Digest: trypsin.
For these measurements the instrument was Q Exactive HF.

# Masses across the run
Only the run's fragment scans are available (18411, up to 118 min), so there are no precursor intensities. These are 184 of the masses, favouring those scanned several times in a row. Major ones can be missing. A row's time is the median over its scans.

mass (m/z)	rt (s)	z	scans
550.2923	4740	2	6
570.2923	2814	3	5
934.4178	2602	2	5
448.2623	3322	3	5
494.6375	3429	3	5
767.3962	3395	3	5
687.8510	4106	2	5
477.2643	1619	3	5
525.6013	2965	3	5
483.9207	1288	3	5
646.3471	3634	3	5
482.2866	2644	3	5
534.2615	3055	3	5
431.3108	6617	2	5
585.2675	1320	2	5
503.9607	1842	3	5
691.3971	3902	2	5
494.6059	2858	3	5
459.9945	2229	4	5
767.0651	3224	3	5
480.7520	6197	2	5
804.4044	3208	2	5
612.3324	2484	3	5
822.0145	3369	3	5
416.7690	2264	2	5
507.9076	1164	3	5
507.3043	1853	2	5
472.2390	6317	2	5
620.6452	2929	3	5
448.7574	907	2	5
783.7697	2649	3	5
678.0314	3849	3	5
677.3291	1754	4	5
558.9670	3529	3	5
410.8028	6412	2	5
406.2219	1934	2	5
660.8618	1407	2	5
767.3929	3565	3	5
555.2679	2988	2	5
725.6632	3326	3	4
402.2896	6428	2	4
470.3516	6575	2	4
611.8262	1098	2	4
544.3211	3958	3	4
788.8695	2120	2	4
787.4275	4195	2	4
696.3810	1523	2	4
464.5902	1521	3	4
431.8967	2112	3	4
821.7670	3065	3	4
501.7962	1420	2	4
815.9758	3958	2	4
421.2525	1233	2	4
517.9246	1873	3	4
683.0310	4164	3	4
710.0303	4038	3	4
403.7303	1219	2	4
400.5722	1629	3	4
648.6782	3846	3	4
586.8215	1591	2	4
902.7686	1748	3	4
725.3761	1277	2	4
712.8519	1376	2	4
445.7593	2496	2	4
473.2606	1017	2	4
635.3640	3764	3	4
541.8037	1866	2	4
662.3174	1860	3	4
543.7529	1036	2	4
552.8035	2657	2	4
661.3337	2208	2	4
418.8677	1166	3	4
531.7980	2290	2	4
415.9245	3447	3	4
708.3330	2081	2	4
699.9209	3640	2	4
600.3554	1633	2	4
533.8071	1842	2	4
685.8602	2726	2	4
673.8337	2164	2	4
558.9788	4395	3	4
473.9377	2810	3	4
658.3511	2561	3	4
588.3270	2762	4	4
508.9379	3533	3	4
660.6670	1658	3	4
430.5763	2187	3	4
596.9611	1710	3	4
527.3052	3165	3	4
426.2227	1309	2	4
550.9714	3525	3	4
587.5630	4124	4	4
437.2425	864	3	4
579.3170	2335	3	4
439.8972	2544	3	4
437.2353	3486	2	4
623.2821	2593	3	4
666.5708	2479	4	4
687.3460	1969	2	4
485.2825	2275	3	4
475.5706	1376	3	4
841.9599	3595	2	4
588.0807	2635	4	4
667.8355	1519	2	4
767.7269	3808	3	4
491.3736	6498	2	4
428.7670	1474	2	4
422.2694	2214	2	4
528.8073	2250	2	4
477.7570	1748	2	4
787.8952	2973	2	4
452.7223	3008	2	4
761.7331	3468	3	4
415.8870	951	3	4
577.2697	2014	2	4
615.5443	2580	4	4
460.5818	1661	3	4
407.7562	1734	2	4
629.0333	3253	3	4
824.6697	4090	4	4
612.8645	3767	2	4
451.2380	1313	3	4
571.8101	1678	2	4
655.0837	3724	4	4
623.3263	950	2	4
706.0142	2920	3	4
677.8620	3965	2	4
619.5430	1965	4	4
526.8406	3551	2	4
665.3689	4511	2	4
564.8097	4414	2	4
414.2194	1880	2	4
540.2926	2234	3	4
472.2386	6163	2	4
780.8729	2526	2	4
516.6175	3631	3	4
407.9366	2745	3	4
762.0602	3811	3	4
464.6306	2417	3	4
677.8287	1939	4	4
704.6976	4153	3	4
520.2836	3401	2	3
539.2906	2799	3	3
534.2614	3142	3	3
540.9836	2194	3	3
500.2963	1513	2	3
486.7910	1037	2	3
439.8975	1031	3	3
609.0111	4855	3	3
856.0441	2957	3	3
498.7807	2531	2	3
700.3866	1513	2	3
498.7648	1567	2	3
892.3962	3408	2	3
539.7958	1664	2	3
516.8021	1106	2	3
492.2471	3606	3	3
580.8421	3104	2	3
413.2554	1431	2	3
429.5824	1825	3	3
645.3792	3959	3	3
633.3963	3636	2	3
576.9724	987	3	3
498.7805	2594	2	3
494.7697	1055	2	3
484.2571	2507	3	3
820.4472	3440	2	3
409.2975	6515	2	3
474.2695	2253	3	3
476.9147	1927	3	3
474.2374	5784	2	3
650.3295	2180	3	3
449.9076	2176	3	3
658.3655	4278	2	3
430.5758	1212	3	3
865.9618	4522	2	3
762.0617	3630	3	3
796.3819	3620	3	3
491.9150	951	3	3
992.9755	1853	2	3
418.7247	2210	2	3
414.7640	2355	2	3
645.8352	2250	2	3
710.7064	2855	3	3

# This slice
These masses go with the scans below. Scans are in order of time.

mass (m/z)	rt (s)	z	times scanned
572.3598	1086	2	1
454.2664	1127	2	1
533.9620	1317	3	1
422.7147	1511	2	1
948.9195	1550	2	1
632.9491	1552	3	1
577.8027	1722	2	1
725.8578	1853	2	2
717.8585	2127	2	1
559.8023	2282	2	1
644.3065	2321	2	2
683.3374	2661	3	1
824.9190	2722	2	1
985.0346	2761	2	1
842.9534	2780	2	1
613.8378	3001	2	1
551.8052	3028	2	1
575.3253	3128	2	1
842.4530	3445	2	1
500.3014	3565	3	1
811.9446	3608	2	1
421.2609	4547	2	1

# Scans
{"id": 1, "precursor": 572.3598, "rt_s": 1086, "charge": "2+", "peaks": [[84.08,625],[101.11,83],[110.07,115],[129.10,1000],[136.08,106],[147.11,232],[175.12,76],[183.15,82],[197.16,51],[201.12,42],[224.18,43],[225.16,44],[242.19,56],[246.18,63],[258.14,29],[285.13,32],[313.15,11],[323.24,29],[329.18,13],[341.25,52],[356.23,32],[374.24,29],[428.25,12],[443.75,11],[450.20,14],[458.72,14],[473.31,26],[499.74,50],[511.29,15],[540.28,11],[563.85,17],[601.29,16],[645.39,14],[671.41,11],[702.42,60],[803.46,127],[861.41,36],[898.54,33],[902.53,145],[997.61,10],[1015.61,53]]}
Fragment assignments: 147.11 y1 +K, 246.18 y2 +V, 374.24 y3 +Q, 473.31 y4 +V, 645.39 y6 +AT, 702.42 y7 +G, 803.46 y8 +T, 902.53 y9 +V, 1015.61 y10 +L, 242.19 b2 +KL, 341.25 b3 +V, 671.41 b7, 898.54 b9 +VQ, 997.61 b10 +V, 129.10 y1-H2O, 356.23 y3-H2O, 224.18 b2-H2O, 225.16 b2-NH3, 323.24 b3-H2O, 101.11 a1, 563.85 p-NH3 2+, 258.14 VTG internal, 329.18 TVQ internal, 428.25 TVQV internal, 84.08 imm K-NH3
Putative peptide: KLVTGATVQVK
Probability: 99%

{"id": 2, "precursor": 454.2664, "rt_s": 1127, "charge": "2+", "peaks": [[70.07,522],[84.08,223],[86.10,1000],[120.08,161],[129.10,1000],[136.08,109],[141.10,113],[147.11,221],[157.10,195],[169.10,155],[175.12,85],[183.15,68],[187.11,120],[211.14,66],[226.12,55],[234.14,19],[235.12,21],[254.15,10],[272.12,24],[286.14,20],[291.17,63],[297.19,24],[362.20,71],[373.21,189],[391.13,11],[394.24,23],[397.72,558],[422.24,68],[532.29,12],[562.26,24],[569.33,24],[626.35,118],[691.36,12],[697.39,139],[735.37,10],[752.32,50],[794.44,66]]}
Fragment assignments: 147.11 y1 +K, 373.21 y3 +PE, 569.33 y5 +PV, 626.35 y6 +G, 697.39 y7 +A, 794.44 y8 +P, 397.72 y8 2+, 211.14 b2 +IP, 129.10 y1-H2O, 183.15 a2, 141.10 PA-CO internal, 169.10 PA internal, 226.12 PAG internal, 254.15 GPV internal, 422.24 PAGPV internal, 70.07 imm P, 84.08 imm K-NH3, 86.10 imm L/I
Putative peptide: IPAGPVPEK
Probability: 95%

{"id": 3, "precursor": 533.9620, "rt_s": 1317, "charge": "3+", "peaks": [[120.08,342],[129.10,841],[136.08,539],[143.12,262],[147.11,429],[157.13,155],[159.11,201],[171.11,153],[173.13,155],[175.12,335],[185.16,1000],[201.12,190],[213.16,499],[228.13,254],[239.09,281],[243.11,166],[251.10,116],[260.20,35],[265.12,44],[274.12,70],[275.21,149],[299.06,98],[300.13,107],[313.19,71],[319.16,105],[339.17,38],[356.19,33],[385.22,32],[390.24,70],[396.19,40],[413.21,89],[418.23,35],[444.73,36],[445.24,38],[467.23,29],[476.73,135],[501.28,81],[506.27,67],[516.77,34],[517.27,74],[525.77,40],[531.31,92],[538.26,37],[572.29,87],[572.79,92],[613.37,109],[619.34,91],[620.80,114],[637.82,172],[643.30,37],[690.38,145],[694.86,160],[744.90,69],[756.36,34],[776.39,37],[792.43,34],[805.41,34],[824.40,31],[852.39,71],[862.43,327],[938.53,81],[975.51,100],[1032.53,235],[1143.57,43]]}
Fragment assignments: 147.11 y1 +K, 275.21 y2 +K, 390.24 y3 +D, 619.34 y5 +TQ, 690.38 y6 +A, 805.41 y7 +D, 862.43 y8 +G, 975.51 y9 +L, 1032.53 y10 +G, 516.77 y10 2+, 637.82 y12 2+ +NQ, 213.16 b2 +IV, 129.10 y1-H2O, 1143.57 y11-NH3, 572.29 y11-NH3 2+, 185.16 a2, 228.13 GLG internal, 300.13 NQG internal, 356.19 INQ internal, 413.21 INQG internal, 572.79 y11-NH3 2+ iso1
Putative peptide: IVINQGLGDATQDKK
Probability: 99%

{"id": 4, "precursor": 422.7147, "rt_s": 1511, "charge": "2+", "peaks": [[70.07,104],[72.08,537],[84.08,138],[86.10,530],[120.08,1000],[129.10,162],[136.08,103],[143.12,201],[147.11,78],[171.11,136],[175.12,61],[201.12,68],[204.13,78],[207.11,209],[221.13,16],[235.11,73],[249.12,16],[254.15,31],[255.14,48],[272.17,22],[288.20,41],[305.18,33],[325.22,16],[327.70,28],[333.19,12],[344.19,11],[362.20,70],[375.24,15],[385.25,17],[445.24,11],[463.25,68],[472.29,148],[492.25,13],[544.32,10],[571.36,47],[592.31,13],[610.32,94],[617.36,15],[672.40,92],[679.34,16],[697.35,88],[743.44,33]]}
Fragment assignments: 147.11 y1 +K, 204.13 y2 +G, 305.18 y3 +T, 362.20 y4 +G, 463.25 y5 +T, 610.32 y6 +F, 697.35 y7 +S, 235.11 b2 +FS, 129.10 y1-H2O, 344.19 y4-H2O, 445.24 y5-H2O, 592.31 y6-H2O, 679.34 y7-H2O, 207.11 a2, 221.13 FT-CO internal, 249.12 FT internal, 84.08 imm K-NH3, 120.08 imm F
Putative peptide: FSFTGTGK
Probability: 99%
Likely also present: VATVSLPR (2+), giving 171.11 b2, 175.12 y1, 272.17 y2, 385.25 y3, 472.29 y4, 571.36 y5, 672.40 y6, 743.44 y7

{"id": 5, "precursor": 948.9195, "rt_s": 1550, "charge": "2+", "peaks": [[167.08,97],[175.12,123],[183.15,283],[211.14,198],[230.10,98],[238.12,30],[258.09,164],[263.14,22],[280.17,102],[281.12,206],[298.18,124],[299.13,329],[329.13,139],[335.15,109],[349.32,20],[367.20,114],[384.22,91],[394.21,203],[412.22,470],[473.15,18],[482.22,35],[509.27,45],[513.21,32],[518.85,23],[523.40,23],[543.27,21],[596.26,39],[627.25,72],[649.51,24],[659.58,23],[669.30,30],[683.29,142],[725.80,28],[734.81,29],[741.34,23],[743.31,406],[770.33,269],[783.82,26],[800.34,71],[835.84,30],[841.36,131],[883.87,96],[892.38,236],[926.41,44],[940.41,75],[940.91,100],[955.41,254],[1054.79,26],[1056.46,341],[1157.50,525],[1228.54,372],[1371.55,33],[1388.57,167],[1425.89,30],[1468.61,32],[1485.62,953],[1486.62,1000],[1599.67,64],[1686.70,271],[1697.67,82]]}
Fragment assignments: 175.12 y1 +R, 335.15 y2 +C[+57.0215], 482.22 y3 +F, 596.26 y4 +N, 683.29 y5 +S, 770.33 y6 +S, 841.36 y7 +A, 955.41 y8 +N, 1056.46 y9 +T, 1157.50 y10 +T, 1228.54 y11 +A, 1388.57 y12 +C[+57.0215], 1485.62 y13 +P, 743.31 y13 2+, 1599.67 y14 +N, 800.34 y14 2+, 1686.70 y15 +S, 892.38 y16 2+ +P, 211.14 b2 +LP, 298.18 b3 +S, 412.22 b4 +N, 509.27 b5 +P, 669.30 b6 +C[+57.0215], 1371.55 y12-NH3, 1468.61 y13-NH3, 734.81 y13-NH3 2+, 883.87 y16-NH3 2+, 280.17 b3-H2O, 394.21 b4-H2O, 183.15 a2, 384.22 a4, 940.41 p-NH3 2+, 230.10 PC[+57.0215]-CO internal, 258.09 PC[+57.0215] internal, 281.12 PSN-H2O internal, 299.13 PSN internal, 329.13 PC[+57.0215]A internal, 627.25 PSNPC[+57.0215]A internal, 940.91 p-NH3 2+ iso1, 1486.62 y13 iso1
Putative peptide: LPSNPC[+57.0215]ATTNASSNFC[+57.0215]R
Probability: 99%

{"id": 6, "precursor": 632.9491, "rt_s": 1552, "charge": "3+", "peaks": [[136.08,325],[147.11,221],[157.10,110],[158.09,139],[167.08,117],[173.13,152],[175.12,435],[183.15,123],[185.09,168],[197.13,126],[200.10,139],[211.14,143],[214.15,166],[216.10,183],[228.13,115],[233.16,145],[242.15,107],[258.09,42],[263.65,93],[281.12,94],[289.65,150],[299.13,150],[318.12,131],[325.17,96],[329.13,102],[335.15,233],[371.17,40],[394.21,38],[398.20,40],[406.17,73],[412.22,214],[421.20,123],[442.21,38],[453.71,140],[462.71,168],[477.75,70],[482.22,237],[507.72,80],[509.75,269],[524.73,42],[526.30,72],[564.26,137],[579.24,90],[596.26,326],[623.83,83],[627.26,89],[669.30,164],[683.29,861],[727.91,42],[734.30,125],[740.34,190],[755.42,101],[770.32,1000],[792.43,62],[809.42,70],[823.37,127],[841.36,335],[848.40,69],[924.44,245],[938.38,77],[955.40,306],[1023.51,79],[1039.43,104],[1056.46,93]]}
Same neutral mass as scan 5, at another charge and at about the same time. The peaks in common include scan 5's y1, y2, y3, y4, y5, y6, y7 and y8.
Fragment assignments: 175.12 y1 +R, 335.15 y2 +C[+57.0215], 482.22 y3 +F, 596.26 y4 +N, 683.29 y5 +S, 770.32 y6 +S, 841.36 y7 +A, 955.40 y8 +N, 211.14 b2 +LP, 412.22 b4 +SN, 669.30 b6 +PC[+57.0215], 740.34 b7 +A, 158.09 y1-NH3, 318.12 y2-NH3, 579.24 y4-NH3, 938.38 y8-NH3, 734.30 y13-H2O 2+, 394.21 b4-H2O, 823.37 b8-H2O, 183.15 a2, 157.10 PS-CO internal, 167.08 PS-H2O internal, 185.09 PS internal, 216.10 TN internal, 258.09 PC[+57.0215] internal, 281.12 PSN-H2O internal, 299.13 PSN internal, 329.13 PC[+57.0215]A internal, 627.26 PSNPC[+57.0215]A internal
Putative peptide: LPSNPC[+57.0215]ATTNASSNFC[+57.0215]R
Probability: 99%

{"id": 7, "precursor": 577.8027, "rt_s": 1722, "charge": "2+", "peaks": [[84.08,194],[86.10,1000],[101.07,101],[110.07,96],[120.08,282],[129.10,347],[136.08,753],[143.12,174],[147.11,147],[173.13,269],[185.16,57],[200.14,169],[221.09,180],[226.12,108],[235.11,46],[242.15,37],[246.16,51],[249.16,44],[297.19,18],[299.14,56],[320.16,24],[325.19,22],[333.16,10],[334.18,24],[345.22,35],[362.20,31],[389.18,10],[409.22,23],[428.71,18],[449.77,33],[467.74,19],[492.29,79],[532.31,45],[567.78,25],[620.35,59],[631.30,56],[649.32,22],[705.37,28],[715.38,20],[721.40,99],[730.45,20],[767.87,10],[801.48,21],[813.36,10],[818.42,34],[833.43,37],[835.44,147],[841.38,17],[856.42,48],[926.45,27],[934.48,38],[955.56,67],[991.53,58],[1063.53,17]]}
Fragment assignments: 246.16 y2 +AR, 345.22 y3 +V, 492.29 y4 +F, 620.35 y5 +Q, 721.40 y6 +T, 835.44 y7 +N, 991.53 y9 +GV, 221.09 b2 +YG, 320.16 b3 +V, 818.42 y7-NH3, 409.22 y7-H2O 2+, 101.07 imm Q, 120.08 imm F, 136.08 imm Y
Putative peptide: YGVNTQFVAR
Probability: 99%
Likely also present: VGLYYAETGASMRPSK (3+), giving 147.11 y1, 705.37 y6, 833.43 y8, 934.48 y9, 1063.53 y10

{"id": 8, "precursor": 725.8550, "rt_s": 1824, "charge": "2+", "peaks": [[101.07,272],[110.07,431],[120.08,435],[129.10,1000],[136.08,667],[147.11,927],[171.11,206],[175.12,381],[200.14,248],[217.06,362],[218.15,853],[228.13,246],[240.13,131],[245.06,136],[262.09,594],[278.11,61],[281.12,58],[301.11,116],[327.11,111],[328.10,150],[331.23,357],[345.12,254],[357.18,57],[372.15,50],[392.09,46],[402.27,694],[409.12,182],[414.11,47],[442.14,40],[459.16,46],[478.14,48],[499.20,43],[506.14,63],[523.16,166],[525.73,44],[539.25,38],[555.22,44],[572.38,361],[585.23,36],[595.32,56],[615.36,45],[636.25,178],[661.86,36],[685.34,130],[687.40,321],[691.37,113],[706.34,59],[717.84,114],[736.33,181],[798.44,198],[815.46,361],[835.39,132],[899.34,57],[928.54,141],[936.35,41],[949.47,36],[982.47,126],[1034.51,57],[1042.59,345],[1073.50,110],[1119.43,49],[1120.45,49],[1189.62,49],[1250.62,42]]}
Fragment assignments: 147.11 y1 +K, 218.15 y2 +A, 331.23 y3 +L, 402.27 y4 +A, 572.38 y6 +GI, 687.40 y7 +D, 815.46 y8 +Q, 928.54 y9 +L, 1042.59 y10 +N, 1189.62 y11 +M[+15.9949], 595.32 y11 2+, 262.09 b2 +M[+15.9949]N, 409.12 b3 +M[+15.9949], 523.16 b4 +N, 636.25 b5 +L, 936.35 b8 +QDG, 129.10 y1-H2O, 200.14 y2-H2O, 798.44 y8-NH3, 245.06 b2-NH3, 345.12 b3-CH4SO, 392.09 b3-NH3, 459.16 b4-CH4SO, 506.14 b4-NH3, 171.11 GI internal, 228.13 NL internal, 301.11 QDG internal, 357.18 LQD internal, 101.07 imm Q
Putative peptide: M[+15.9949]NM[+15.9949]NLQDGIALAK
Probability: 99%

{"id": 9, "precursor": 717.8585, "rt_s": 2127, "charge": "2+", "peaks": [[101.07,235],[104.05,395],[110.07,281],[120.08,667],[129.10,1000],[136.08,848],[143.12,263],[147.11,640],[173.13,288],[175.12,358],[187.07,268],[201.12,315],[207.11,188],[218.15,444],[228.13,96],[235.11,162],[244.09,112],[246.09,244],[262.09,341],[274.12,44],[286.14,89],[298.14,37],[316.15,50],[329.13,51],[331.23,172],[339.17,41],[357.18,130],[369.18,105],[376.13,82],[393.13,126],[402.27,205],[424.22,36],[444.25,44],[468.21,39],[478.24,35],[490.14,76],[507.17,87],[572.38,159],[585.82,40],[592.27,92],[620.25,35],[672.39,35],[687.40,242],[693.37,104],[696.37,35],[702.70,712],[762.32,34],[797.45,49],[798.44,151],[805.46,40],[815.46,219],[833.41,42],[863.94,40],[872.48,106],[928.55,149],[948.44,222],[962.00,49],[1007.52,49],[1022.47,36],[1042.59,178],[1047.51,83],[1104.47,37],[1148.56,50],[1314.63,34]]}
Relative to scan 8, the neutral mass is about 15.99 Da lighter. Shared peaks include that scan's y2, y3, y4, y6, y7, y8, y9 and y10. Moved by the same mass: scan 8's b2 to 246.09, b3 to 393.13, b4 to 507.17, b5 to 620.25.
Fragment assignments: 147.11 y1 +K, 218.15 y2 +A, 331.23 y3 +L, 402.27 y4 +A, 572.38 y6 +GI, 687.40 y7 +D, 815.46 y8 +Q, 928.55 y9 +L, 1042.59 y10 +N, 246.09 b2 +MN, 393.13 b3 +M[+15.9949], 507.17 b4 +N, 620.25 b5 +L, 1104.47 b10, 129.10 y1-H2O, 201.12 y2-NH3, 797.45 y8-H2O, 798.44 y8-NH3, 329.13 b3-CH4SO, 490.14 b4-NH3, 286.14 DGI internal, 357.18 LQD internal, 376.13 NM[+15.9949]N internal, 101.07 imm Q, 104.05 imm M
Putative peptide: MNM[+15.9949]NLQDGIALAK
Probability: 85%
Lower-ranked matches: M[+15.9949]NMNLQDGIALAK [15%]
Same sequence; the site is what is uncertain.

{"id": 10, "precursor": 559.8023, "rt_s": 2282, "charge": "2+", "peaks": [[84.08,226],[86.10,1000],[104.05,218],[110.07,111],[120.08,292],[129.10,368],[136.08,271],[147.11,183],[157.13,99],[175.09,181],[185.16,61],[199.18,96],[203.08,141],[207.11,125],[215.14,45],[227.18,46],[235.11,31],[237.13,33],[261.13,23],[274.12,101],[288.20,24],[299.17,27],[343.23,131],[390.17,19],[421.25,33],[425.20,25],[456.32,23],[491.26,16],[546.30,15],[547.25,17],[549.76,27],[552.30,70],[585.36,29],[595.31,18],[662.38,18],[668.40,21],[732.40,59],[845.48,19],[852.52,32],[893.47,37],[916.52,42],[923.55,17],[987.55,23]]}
Fragment assignments: 147.11 y1 +K, 343.23 y3 +PV, 456.32 y4 +L, 585.36 y5 +E, 732.40 y6 +M[+15.9949], 845.48 y7 +L, 916.52 y8 +A, 987.55 y9 +A, 203.08 b2 +MA, 274.12 b3 +A, 129.10 y1-H2O, 668.40 y6-CH4SO, 852.52 y8-CH4SO, 923.55 y9-CH4SO, 175.09 a2, 261.13 LM[+15.9949] internal, 390.17 LM[+15.9949]E internal, 84.08 imm K-NH3, 86.10 imm L/I, 104.05 imm M
Putative peptide: MAALM[+15.9949]ELPVK
Probability: 99%

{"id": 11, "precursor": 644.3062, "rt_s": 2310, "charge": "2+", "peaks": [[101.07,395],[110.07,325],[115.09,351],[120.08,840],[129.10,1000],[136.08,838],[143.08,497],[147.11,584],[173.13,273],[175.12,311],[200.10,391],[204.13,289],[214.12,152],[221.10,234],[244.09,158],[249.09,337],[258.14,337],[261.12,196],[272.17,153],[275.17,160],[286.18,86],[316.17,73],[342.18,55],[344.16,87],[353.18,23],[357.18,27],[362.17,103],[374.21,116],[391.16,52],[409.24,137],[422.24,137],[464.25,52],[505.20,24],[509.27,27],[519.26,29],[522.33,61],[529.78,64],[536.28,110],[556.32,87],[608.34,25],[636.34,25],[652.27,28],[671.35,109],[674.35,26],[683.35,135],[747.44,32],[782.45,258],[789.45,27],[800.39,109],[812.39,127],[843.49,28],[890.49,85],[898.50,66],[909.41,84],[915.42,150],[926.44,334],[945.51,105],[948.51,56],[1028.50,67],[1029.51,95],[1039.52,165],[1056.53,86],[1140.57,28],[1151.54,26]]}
Fragment assignments: 147.11 y1 +K, 204.13 y2 +G, 275.17 y3 +A, 422.24 y4 +F, 536.28 y5 +N, 683.35 y6 +F, 342.18 y6 2+, 812.39 y7 +E, 926.44 y8 +N, 1039.52 y9 +I, 1140.57 y10 +T, 249.09 b2 +M[+15.9949]T, 362.17 b3 +I, 129.10 y1-H2O, 258.14 y3-NH3, 519.26 y5-NH3, 909.41 y8-NH3, 344.16 b3-H2O, 221.10 a2, 357.18 INE internal, 391.16 NEF internal, 505.20 NEFN internal, 120.08 imm F
Putative peptide: M[+15.9949]TINEFNFAGK
Probability: 99%

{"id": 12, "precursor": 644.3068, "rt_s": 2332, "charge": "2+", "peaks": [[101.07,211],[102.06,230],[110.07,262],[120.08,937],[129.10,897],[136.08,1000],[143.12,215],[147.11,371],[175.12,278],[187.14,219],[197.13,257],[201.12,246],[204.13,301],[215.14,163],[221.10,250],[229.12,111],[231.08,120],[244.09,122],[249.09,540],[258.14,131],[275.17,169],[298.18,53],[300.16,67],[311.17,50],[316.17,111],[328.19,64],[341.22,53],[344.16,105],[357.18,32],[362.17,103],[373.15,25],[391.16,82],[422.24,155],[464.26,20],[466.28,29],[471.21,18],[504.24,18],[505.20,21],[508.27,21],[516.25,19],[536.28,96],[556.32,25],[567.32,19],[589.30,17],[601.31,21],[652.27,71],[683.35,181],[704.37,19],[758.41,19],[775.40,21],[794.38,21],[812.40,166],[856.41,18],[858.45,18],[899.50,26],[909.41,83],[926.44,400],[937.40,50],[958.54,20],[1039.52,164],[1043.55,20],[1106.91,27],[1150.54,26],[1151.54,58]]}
The same precursor as scan 11 and at about the same time. Recurring here: that scan's y2, y3, y4, y5, y6, y7, y8 and y9.
Fragment assignments: 147.11 y1 +K, 204.13 y2 +G, 275.17 y3 +A, 422.24 y4 +F, 536.28 y5 +N, 683.35 y6 +F, 812.40 y7 +E, 926.44 y8 +N, 1039.52 y9 +I, 249.09 b2 +M[+15.9949]T, 362.17 b3 +I, 129.10 y1-H2O, 258.14 y3-NH3, 794.38 y7-H2O, 909.41 y8-NH3, 231.08 b2-H2O, 298.18 b3-CH4SO, 344.16 b3-H2O, 221.10 a2, 187.14 TI-CO internal, 197.13 TI-H2O internal, 215.14 TI internal, 244.09 NE internal, 357.18 INE internal, 373.15 NEF-H2O internal, 391.16 NEF internal, 504.24 INEF internal, 505.20 NEFN internal, 102.06 imm E, 120.08 imm F
Putative peptide: M[+15.9949]TINEFNFAGK
Probability: 99%

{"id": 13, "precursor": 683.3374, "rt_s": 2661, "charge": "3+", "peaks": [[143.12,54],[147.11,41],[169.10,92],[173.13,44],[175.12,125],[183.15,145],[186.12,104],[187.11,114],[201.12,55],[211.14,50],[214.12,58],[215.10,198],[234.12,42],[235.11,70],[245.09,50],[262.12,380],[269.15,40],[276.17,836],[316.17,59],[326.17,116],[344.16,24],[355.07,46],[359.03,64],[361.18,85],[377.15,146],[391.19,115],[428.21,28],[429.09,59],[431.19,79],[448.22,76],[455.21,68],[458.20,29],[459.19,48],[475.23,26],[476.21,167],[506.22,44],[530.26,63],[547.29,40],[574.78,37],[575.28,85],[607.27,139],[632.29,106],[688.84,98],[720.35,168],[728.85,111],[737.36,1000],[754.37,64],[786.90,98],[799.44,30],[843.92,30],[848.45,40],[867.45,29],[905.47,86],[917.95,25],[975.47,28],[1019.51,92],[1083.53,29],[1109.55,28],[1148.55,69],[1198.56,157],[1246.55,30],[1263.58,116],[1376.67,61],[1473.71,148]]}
Fragment assignments: 175.12 y1 +R, 276.17 y2 +T, 391.19 y3 +D, 506.22 y4 +D, 607.27 y5 +T, 720.35 y6 +I, 848.45 y7 +K, 905.47 y8 +G, 1019.51 y9 +N, 1148.55 y10 +E, 574.78 y10 2+, 1263.58 y11 +D, 632.29 y11 2+, 1376.67 y12 +L, 688.84 y12 2+, 1473.71 y13 +P, 737.36 y13 2+, 786.90 y14 2+ +V, 843.92 y15 2+ +N, 215.10 b2 +VD, 476.21 b4 +FN, 575.28 b5 +V, 1246.55 y11-NH3, 728.85 y13-NH3 2+, 344.16 b3-H2O, 458.20 b4-H2O, 459.19 b4-NH3, 187.11 a2, 448.22 a4, 547.29 a5, 183.15 PL-CO internal, 186.12 GK internal, 211.14 PL internal, 214.12 NV internal, 234.12 FN-CO internal, 262.12 FN internal, 326.17 PLD internal, 361.18 FNV internal, 377.15 DFN internal, 455.21 PLDE internal
Putative peptide: VDFNVPLDENGKITDDTR
Probability: 99%

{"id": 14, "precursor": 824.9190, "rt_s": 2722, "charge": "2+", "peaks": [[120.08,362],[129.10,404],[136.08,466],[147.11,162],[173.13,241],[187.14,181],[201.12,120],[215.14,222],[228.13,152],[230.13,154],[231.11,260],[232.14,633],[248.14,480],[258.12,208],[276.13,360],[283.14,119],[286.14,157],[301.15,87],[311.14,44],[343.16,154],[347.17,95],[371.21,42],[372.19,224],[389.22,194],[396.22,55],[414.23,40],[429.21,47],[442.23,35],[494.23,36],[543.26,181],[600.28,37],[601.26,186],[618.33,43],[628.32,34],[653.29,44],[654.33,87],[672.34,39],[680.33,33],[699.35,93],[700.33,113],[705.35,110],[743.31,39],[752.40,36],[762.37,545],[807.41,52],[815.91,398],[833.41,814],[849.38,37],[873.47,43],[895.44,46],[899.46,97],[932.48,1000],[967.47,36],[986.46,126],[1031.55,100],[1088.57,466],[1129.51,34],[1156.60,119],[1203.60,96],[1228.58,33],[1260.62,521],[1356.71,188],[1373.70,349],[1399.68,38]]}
Fragment assignments: 232.14 y2 +GR, 347.17 y3 +D, 618.33 y6 +GTI, 705.35 y7 +S, 762.37 y8 +G, 833.41 y9 +A, 932.48 y10 +V, 1031.55 y11 +V, 1088.57 y12 +G, 1203.60 y13 +D, 1260.62 y14 +G, 1373.70 y15 +L, 276.13 b2 +QF, 389.22 b3 +L, 258.12 b2-H2O, 371.21 b3-H2O, 372.19 b3-NH3, 429.21 b4-NH3, 543.26 b5-H2O, 600.28 b6-H2O, 601.26 b6-NH3, 699.35 b7-H2O, 700.33 b7-NH3, 1399.68 b15-H2O, 248.14 a2, 815.91 p-H2O 2+, 187.14 TI-CO internal, 215.14 TI internal, 228.13 VAG internal, 286.14 LGD internal, 343.16 LGDG internal, 120.08 imm F
Putative peptide: QFLGDGVVAGSGTIDGR
Probability: 99%

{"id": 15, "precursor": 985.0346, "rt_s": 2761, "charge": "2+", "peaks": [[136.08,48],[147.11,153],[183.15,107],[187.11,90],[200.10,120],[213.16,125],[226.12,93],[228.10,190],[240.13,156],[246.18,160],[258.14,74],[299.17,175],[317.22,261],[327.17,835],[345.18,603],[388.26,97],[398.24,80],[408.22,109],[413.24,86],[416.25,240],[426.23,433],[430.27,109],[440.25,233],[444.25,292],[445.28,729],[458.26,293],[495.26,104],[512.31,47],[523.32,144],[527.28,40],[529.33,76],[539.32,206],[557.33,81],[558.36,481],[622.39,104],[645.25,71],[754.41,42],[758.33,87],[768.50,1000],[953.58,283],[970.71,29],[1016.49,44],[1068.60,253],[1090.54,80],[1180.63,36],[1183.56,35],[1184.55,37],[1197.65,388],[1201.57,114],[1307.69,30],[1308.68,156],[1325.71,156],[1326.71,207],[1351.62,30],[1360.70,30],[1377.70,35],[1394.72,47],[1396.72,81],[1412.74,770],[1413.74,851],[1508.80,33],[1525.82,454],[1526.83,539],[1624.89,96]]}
Fragment assignments: 147.11 y1 +K, 246.18 y2 +V, 317.22 y3 +A, 388.26 y4 +A, 445.28 y5 +G, 558.36 y6 +I, 768.50 y8 +PI, 953.58 y10 +GQ, 1068.60 y11 +D, 1197.65 y12 +E, 1325.71 y13 +Q, 1412.74 y14 +S, 1525.82 y15 +L, 1624.89 y16 +V, 187.11 b2 +VS, 345.18 b4 +GT, 444.25 b5 +V, 557.33 b6 +L, 1016.49 b10, 1201.57 b12 +GQ, 1307.69 y13-H2O, 1308.68 y13-NH3, 1394.72 y14-H2O, 1508.80 y15-NH3, 226.12 b3-H2O, 327.17 b4-H2O, 426.23 b5-H2O, 539.32 b6-H2O, 754.41 b8-H2O, 1183.56 b12-H2O, 416.25 a5, 529.33 a6, 200.10 GAA internal, 213.16 VL internal, 240.13 GTV-H2O internal, 258.14 GTV internal, 299.17 GAAV internal, 523.32 PIIGAA internal, 1184.55 b12-H2O iso1, 1326.71 y13 iso1, 1413.74 y14 iso1, 1526.83 y15 iso1
Putative peptide: VSGTVLSQEDGQPIIGAAVK
Probability: 99%

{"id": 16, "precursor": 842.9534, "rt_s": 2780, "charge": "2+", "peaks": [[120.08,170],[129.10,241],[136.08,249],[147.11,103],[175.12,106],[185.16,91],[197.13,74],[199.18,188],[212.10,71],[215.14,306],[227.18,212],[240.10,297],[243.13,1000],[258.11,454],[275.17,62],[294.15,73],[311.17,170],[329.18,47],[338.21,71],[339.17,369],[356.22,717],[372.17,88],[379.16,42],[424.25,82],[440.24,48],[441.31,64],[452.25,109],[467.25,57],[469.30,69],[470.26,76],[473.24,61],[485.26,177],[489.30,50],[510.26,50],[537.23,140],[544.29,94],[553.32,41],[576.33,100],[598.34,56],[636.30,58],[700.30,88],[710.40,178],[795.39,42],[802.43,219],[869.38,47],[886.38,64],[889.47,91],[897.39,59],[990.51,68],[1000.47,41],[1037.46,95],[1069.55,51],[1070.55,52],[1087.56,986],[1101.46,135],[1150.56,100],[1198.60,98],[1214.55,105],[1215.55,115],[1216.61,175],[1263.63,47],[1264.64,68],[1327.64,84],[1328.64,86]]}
Fragment assignments: 147.11 y1 +K, 275.17 y2 +Q, 489.30 y4 +TI, 576.33 y5 +S, 802.43 y7 +PE, 889.47 y8 +S, 990.51 y9 +T, 1087.56 y10 +P, 544.29 y10 2+, 1216.61 y11 +E, 243.13 b2 +LE, 356.22 b3 +L, 469.30 b4 +L, 598.34 b5 +E, 129.10 y1-H2O, 1069.55 y10-H2O, 1198.60 y11-H2O, 338.21 b3-H2O, 215.14 a2, 441.31 a4, 199.18 LL-CO internal, 227.18 LL internal, 485.26 ELLE internal, 1070.55 y10-H2O iso1
Putative peptide: LELLEPTSPESTIQK
Probability: 99%

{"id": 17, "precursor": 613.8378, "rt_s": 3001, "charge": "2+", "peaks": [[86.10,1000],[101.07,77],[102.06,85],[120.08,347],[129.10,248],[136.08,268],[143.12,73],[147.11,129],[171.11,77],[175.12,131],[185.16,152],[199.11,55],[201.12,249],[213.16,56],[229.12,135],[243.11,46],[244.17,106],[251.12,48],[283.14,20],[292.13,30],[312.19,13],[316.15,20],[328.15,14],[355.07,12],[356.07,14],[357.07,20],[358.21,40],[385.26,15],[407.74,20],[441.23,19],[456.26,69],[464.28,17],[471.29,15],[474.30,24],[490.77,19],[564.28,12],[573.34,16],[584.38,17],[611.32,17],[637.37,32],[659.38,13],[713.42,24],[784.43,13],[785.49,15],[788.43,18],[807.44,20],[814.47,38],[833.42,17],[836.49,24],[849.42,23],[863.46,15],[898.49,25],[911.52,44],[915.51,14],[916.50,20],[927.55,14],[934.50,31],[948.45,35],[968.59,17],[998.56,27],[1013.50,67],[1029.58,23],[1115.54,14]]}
Fragment assignments: 147.11 y1 +K, 244.17 y2 +P, 358.21 y3 +N, 471.29 y4 +I, 584.38 y5 +L, 713.42 y6 +E, 814.47 y7 +T, 407.74 y7 2+, 911.52 y8 +P, 456.26 y8 2+, 998.56 y9 +S, 229.12 b2 +DL, 316.15 b3 +S, 129.10 y1-H2O, 490.77 y9-H2O 2+, 201.12 a2, 171.11 PT-CO internal, 199.11 PT internal, 328.15 PTE internal, 441.23 PTEL internal, 86.10 imm L/I, 102.06 imm E
Putative peptide: DLSPTELINPK
Probability: 99%

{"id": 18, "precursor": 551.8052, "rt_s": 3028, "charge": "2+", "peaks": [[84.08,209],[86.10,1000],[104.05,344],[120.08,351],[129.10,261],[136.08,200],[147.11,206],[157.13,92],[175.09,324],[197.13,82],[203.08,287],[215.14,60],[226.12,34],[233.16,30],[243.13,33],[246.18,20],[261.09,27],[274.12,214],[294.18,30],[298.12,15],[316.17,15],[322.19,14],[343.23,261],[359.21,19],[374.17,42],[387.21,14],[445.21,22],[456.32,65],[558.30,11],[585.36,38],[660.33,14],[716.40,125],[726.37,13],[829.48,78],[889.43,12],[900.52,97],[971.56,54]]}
Relative to scan 10, this peptide measures about 15.99 Da lighter. Recurring here: scan 10's b2, b3, y1, y3, y4 and y5. Moved by the same mass: that scan's y6 to 716.40, y7 to 829.48, y8 to 900.52, y9 to 971.56.
Fragment assignments: 147.11 y1 +K, 246.18 y2 +V, 343.23 y3 +P, 456.32 y4 +L, 585.36 y5 +E, 716.40 y6 +M, 829.48 y7 +L, 900.52 y8 +A, 971.56 y9 +A, 203.08 b2 +MA, 274.12 b3 +A, 387.21 b4 +L, 129.10 y1-H2O, 175.09 a2, 359.21 a4, 197.13 PV internal, 215.14 EL-CO internal, 243.13 EL internal, 261.09 ME internal, 316.17 ALM internal, 374.17 LME internal, 445.21 ALME internal, 84.08 imm K-NH3, 86.10 imm L/I, 104.05 imm M
Putative peptide: MAALMELPVK
Probability: 99%

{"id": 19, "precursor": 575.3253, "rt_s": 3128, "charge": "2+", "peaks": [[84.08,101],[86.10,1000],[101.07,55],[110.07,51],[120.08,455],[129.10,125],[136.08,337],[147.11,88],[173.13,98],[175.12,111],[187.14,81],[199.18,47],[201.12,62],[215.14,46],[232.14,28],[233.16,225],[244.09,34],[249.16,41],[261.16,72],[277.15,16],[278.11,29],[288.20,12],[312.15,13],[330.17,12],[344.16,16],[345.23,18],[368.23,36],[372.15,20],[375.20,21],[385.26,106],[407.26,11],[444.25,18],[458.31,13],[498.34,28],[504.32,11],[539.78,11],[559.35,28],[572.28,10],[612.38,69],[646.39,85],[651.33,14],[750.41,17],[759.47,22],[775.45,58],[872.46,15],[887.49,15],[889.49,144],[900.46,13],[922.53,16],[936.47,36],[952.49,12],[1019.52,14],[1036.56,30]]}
Fragment assignments: 175.12 y1 +R, 288.20 y2 +L, 385.26 y3 +P, 498.34 y4 +I, 612.38 y5 +N, 775.45 y6 +Y, 889.49 y7 +N, 1036.56 y8 +F, 261.16 b2 +LF, 375.20 b3 +N, 368.23 y3-NH3, 872.46 y7-NH3, 1019.52 y8-NH3, 233.16 a2, 278.11 NY internal, 86.10 imm L/I, 120.08 imm F, 136.08 imm Y
Putative peptide: LFNYNIPLR
Probability: 99%

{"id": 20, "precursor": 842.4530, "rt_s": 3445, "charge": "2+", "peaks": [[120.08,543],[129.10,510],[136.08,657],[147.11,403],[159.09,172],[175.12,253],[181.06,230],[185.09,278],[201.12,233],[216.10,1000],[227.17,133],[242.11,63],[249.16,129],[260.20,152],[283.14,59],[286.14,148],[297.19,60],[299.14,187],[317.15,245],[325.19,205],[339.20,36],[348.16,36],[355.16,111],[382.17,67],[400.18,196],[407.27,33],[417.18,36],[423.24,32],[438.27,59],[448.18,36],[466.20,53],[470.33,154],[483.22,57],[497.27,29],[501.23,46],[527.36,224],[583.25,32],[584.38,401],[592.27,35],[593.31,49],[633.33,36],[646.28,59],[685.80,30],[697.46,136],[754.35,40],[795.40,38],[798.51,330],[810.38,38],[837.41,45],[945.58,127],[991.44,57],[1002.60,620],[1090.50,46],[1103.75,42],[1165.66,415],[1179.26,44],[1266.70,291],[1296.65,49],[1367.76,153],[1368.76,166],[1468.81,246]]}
Fragment assignments: 147.11 y1 +K, 260.20 y2 +I, 470.33 y4 +PI, 527.36 y5 +G, 584.38 y6 +G, 697.46 y7 +L, 798.51 y8 +T, 945.58 y9 +F, 1002.60 y10 +G, 1165.66 y11 +Y, 1266.70 y12 +T, 1367.76 y13 +T, 1468.81 y14 +T, 216.10 b2 +SQ, 317.15 b3 +T, 129.10 y1-H2O, 299.14 b3-H2O, 400.18 b4-H2O, 501.23 b5-H2O, 227.17 II internal, 325.19 LGGP internal, 120.08 imm F, 136.08 imm Y, 1368.76 y13 iso1
Putative peptide: SQTTTYGFTLGGPIIK
Probability: 99%

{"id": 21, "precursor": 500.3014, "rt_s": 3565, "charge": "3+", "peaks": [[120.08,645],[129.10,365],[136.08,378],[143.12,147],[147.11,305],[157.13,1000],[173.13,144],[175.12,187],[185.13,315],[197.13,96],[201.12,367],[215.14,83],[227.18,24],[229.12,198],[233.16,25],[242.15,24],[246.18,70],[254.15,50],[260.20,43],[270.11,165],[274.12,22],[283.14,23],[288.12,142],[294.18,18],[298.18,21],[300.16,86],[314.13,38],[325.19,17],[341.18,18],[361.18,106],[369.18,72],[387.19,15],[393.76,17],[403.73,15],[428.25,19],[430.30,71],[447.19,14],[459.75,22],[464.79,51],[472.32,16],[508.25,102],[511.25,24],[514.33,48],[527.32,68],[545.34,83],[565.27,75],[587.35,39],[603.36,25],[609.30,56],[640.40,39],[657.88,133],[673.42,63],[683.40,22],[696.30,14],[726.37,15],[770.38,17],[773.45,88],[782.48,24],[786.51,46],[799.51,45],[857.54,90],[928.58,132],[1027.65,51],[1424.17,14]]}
Fragment assignments: 147.11 y1 +K, 246.18 y2 +V, 430.30 y4 +AL, 673.42 y6 +KD, 786.51 y7 +I, 393.76 y7 2+, 857.54 y8 +A, 928.58 y9 +A, 464.79 y9 2+, 1027.65 y10 +V, 514.33 y10 2+, 657.88 y13 2+ +DAT, 185.13 b2 +AL, 300.16 b3 +D, 129.10 y1-H2O, 527.32 y5-H2O, 157.13 a2, 242.15 VAA internal, 270.11 DAT-H2O internal, 288.12 DAT internal, 387.19 DATV internal, 428.25 AIKD internal
Putative peptide: ALDATVAAIKDALVK
Probability: 99%

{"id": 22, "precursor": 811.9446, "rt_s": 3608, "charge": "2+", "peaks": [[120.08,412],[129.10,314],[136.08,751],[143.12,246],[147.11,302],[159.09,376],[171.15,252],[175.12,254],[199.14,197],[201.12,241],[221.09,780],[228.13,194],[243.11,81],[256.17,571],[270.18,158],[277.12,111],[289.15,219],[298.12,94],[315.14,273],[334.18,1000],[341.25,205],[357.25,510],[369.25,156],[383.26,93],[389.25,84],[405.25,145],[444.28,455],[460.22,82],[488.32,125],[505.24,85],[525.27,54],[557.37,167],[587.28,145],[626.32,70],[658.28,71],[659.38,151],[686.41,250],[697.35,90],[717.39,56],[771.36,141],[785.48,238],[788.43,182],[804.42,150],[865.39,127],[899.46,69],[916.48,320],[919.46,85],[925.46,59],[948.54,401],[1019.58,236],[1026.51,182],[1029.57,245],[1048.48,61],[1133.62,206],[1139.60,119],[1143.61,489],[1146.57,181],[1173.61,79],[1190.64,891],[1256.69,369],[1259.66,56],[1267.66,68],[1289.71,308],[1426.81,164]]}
Fragment assignments: 147.11 y1 +K, 357.25 y3 +PI, 444.28 y4 +S, 557.37 y5 +I, 686.41 y6 +E, 785.48 y7 +V, 948.54 y8 +Y, 1019.58 y9 +A, 1133.62 y10 +N, 1190.64 y11 +G, 1289.71 y12 +V, 221.09 b2 +YG, 334.18 b3 +L, 129.10 y1-H2O, 1173.61 y11-NH3, 587.28 b6-NH3, 919.46 b9-H2O, 201.12 IS internal, 243.11 GNA internal, 270.18 GLV internal, 136.08 imm Y
Putative peptide: YGLVGNAYVEISPIK
Probability: 99%

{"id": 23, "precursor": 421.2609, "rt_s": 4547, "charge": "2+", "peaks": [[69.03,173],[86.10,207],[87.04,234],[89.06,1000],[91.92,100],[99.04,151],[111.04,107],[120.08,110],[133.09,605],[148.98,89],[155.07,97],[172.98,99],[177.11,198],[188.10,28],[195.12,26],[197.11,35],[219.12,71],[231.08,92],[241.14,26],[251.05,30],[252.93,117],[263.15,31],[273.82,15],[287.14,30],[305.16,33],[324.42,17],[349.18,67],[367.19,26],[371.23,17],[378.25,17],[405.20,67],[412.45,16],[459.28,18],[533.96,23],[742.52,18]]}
Fragment assignments: no ion series assigned
Putative peptide: no confident match

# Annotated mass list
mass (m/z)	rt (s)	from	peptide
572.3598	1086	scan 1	KLVTGATVQVK
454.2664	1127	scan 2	IPAGPVPEK
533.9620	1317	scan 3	IVINQGLGDATQDKK
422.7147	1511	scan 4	FSFTGTGK
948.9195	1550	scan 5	LPSNPC[+57.0215]ATTNASSNFC[+57.0215]R
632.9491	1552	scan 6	LPSNPC[+57.0215]ATTNASSNFC[+57.0215]R
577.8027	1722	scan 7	YGVNTQFVAR
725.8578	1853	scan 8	M[+15.9949]NM[+15.9949]NLQDGIALAK
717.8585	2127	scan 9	MNM[+15.9949]NLQDGIALAK (site uncertain)
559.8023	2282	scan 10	MAALM[+15.9949]ELPVK
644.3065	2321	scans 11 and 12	M[+15.9949]TINEFNFAGK
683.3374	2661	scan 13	VDFNVPLDENGKITDDTR
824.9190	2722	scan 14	QFLGDGVVAGSGTIDGR
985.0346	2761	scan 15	VSGTVLSQEDGQPIIGAAVK
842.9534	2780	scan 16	LELLEPTSPESTIQK
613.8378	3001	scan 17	DLSPTELINPK
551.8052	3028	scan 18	MAALMELPVK
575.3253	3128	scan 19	LFNYNIPLR
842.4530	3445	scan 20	SQTTTYGFTLGGPIIK
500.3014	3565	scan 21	ALDATVAAIKDALVK
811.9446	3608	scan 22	YGLVGNAYVEISPIK
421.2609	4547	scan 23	unknown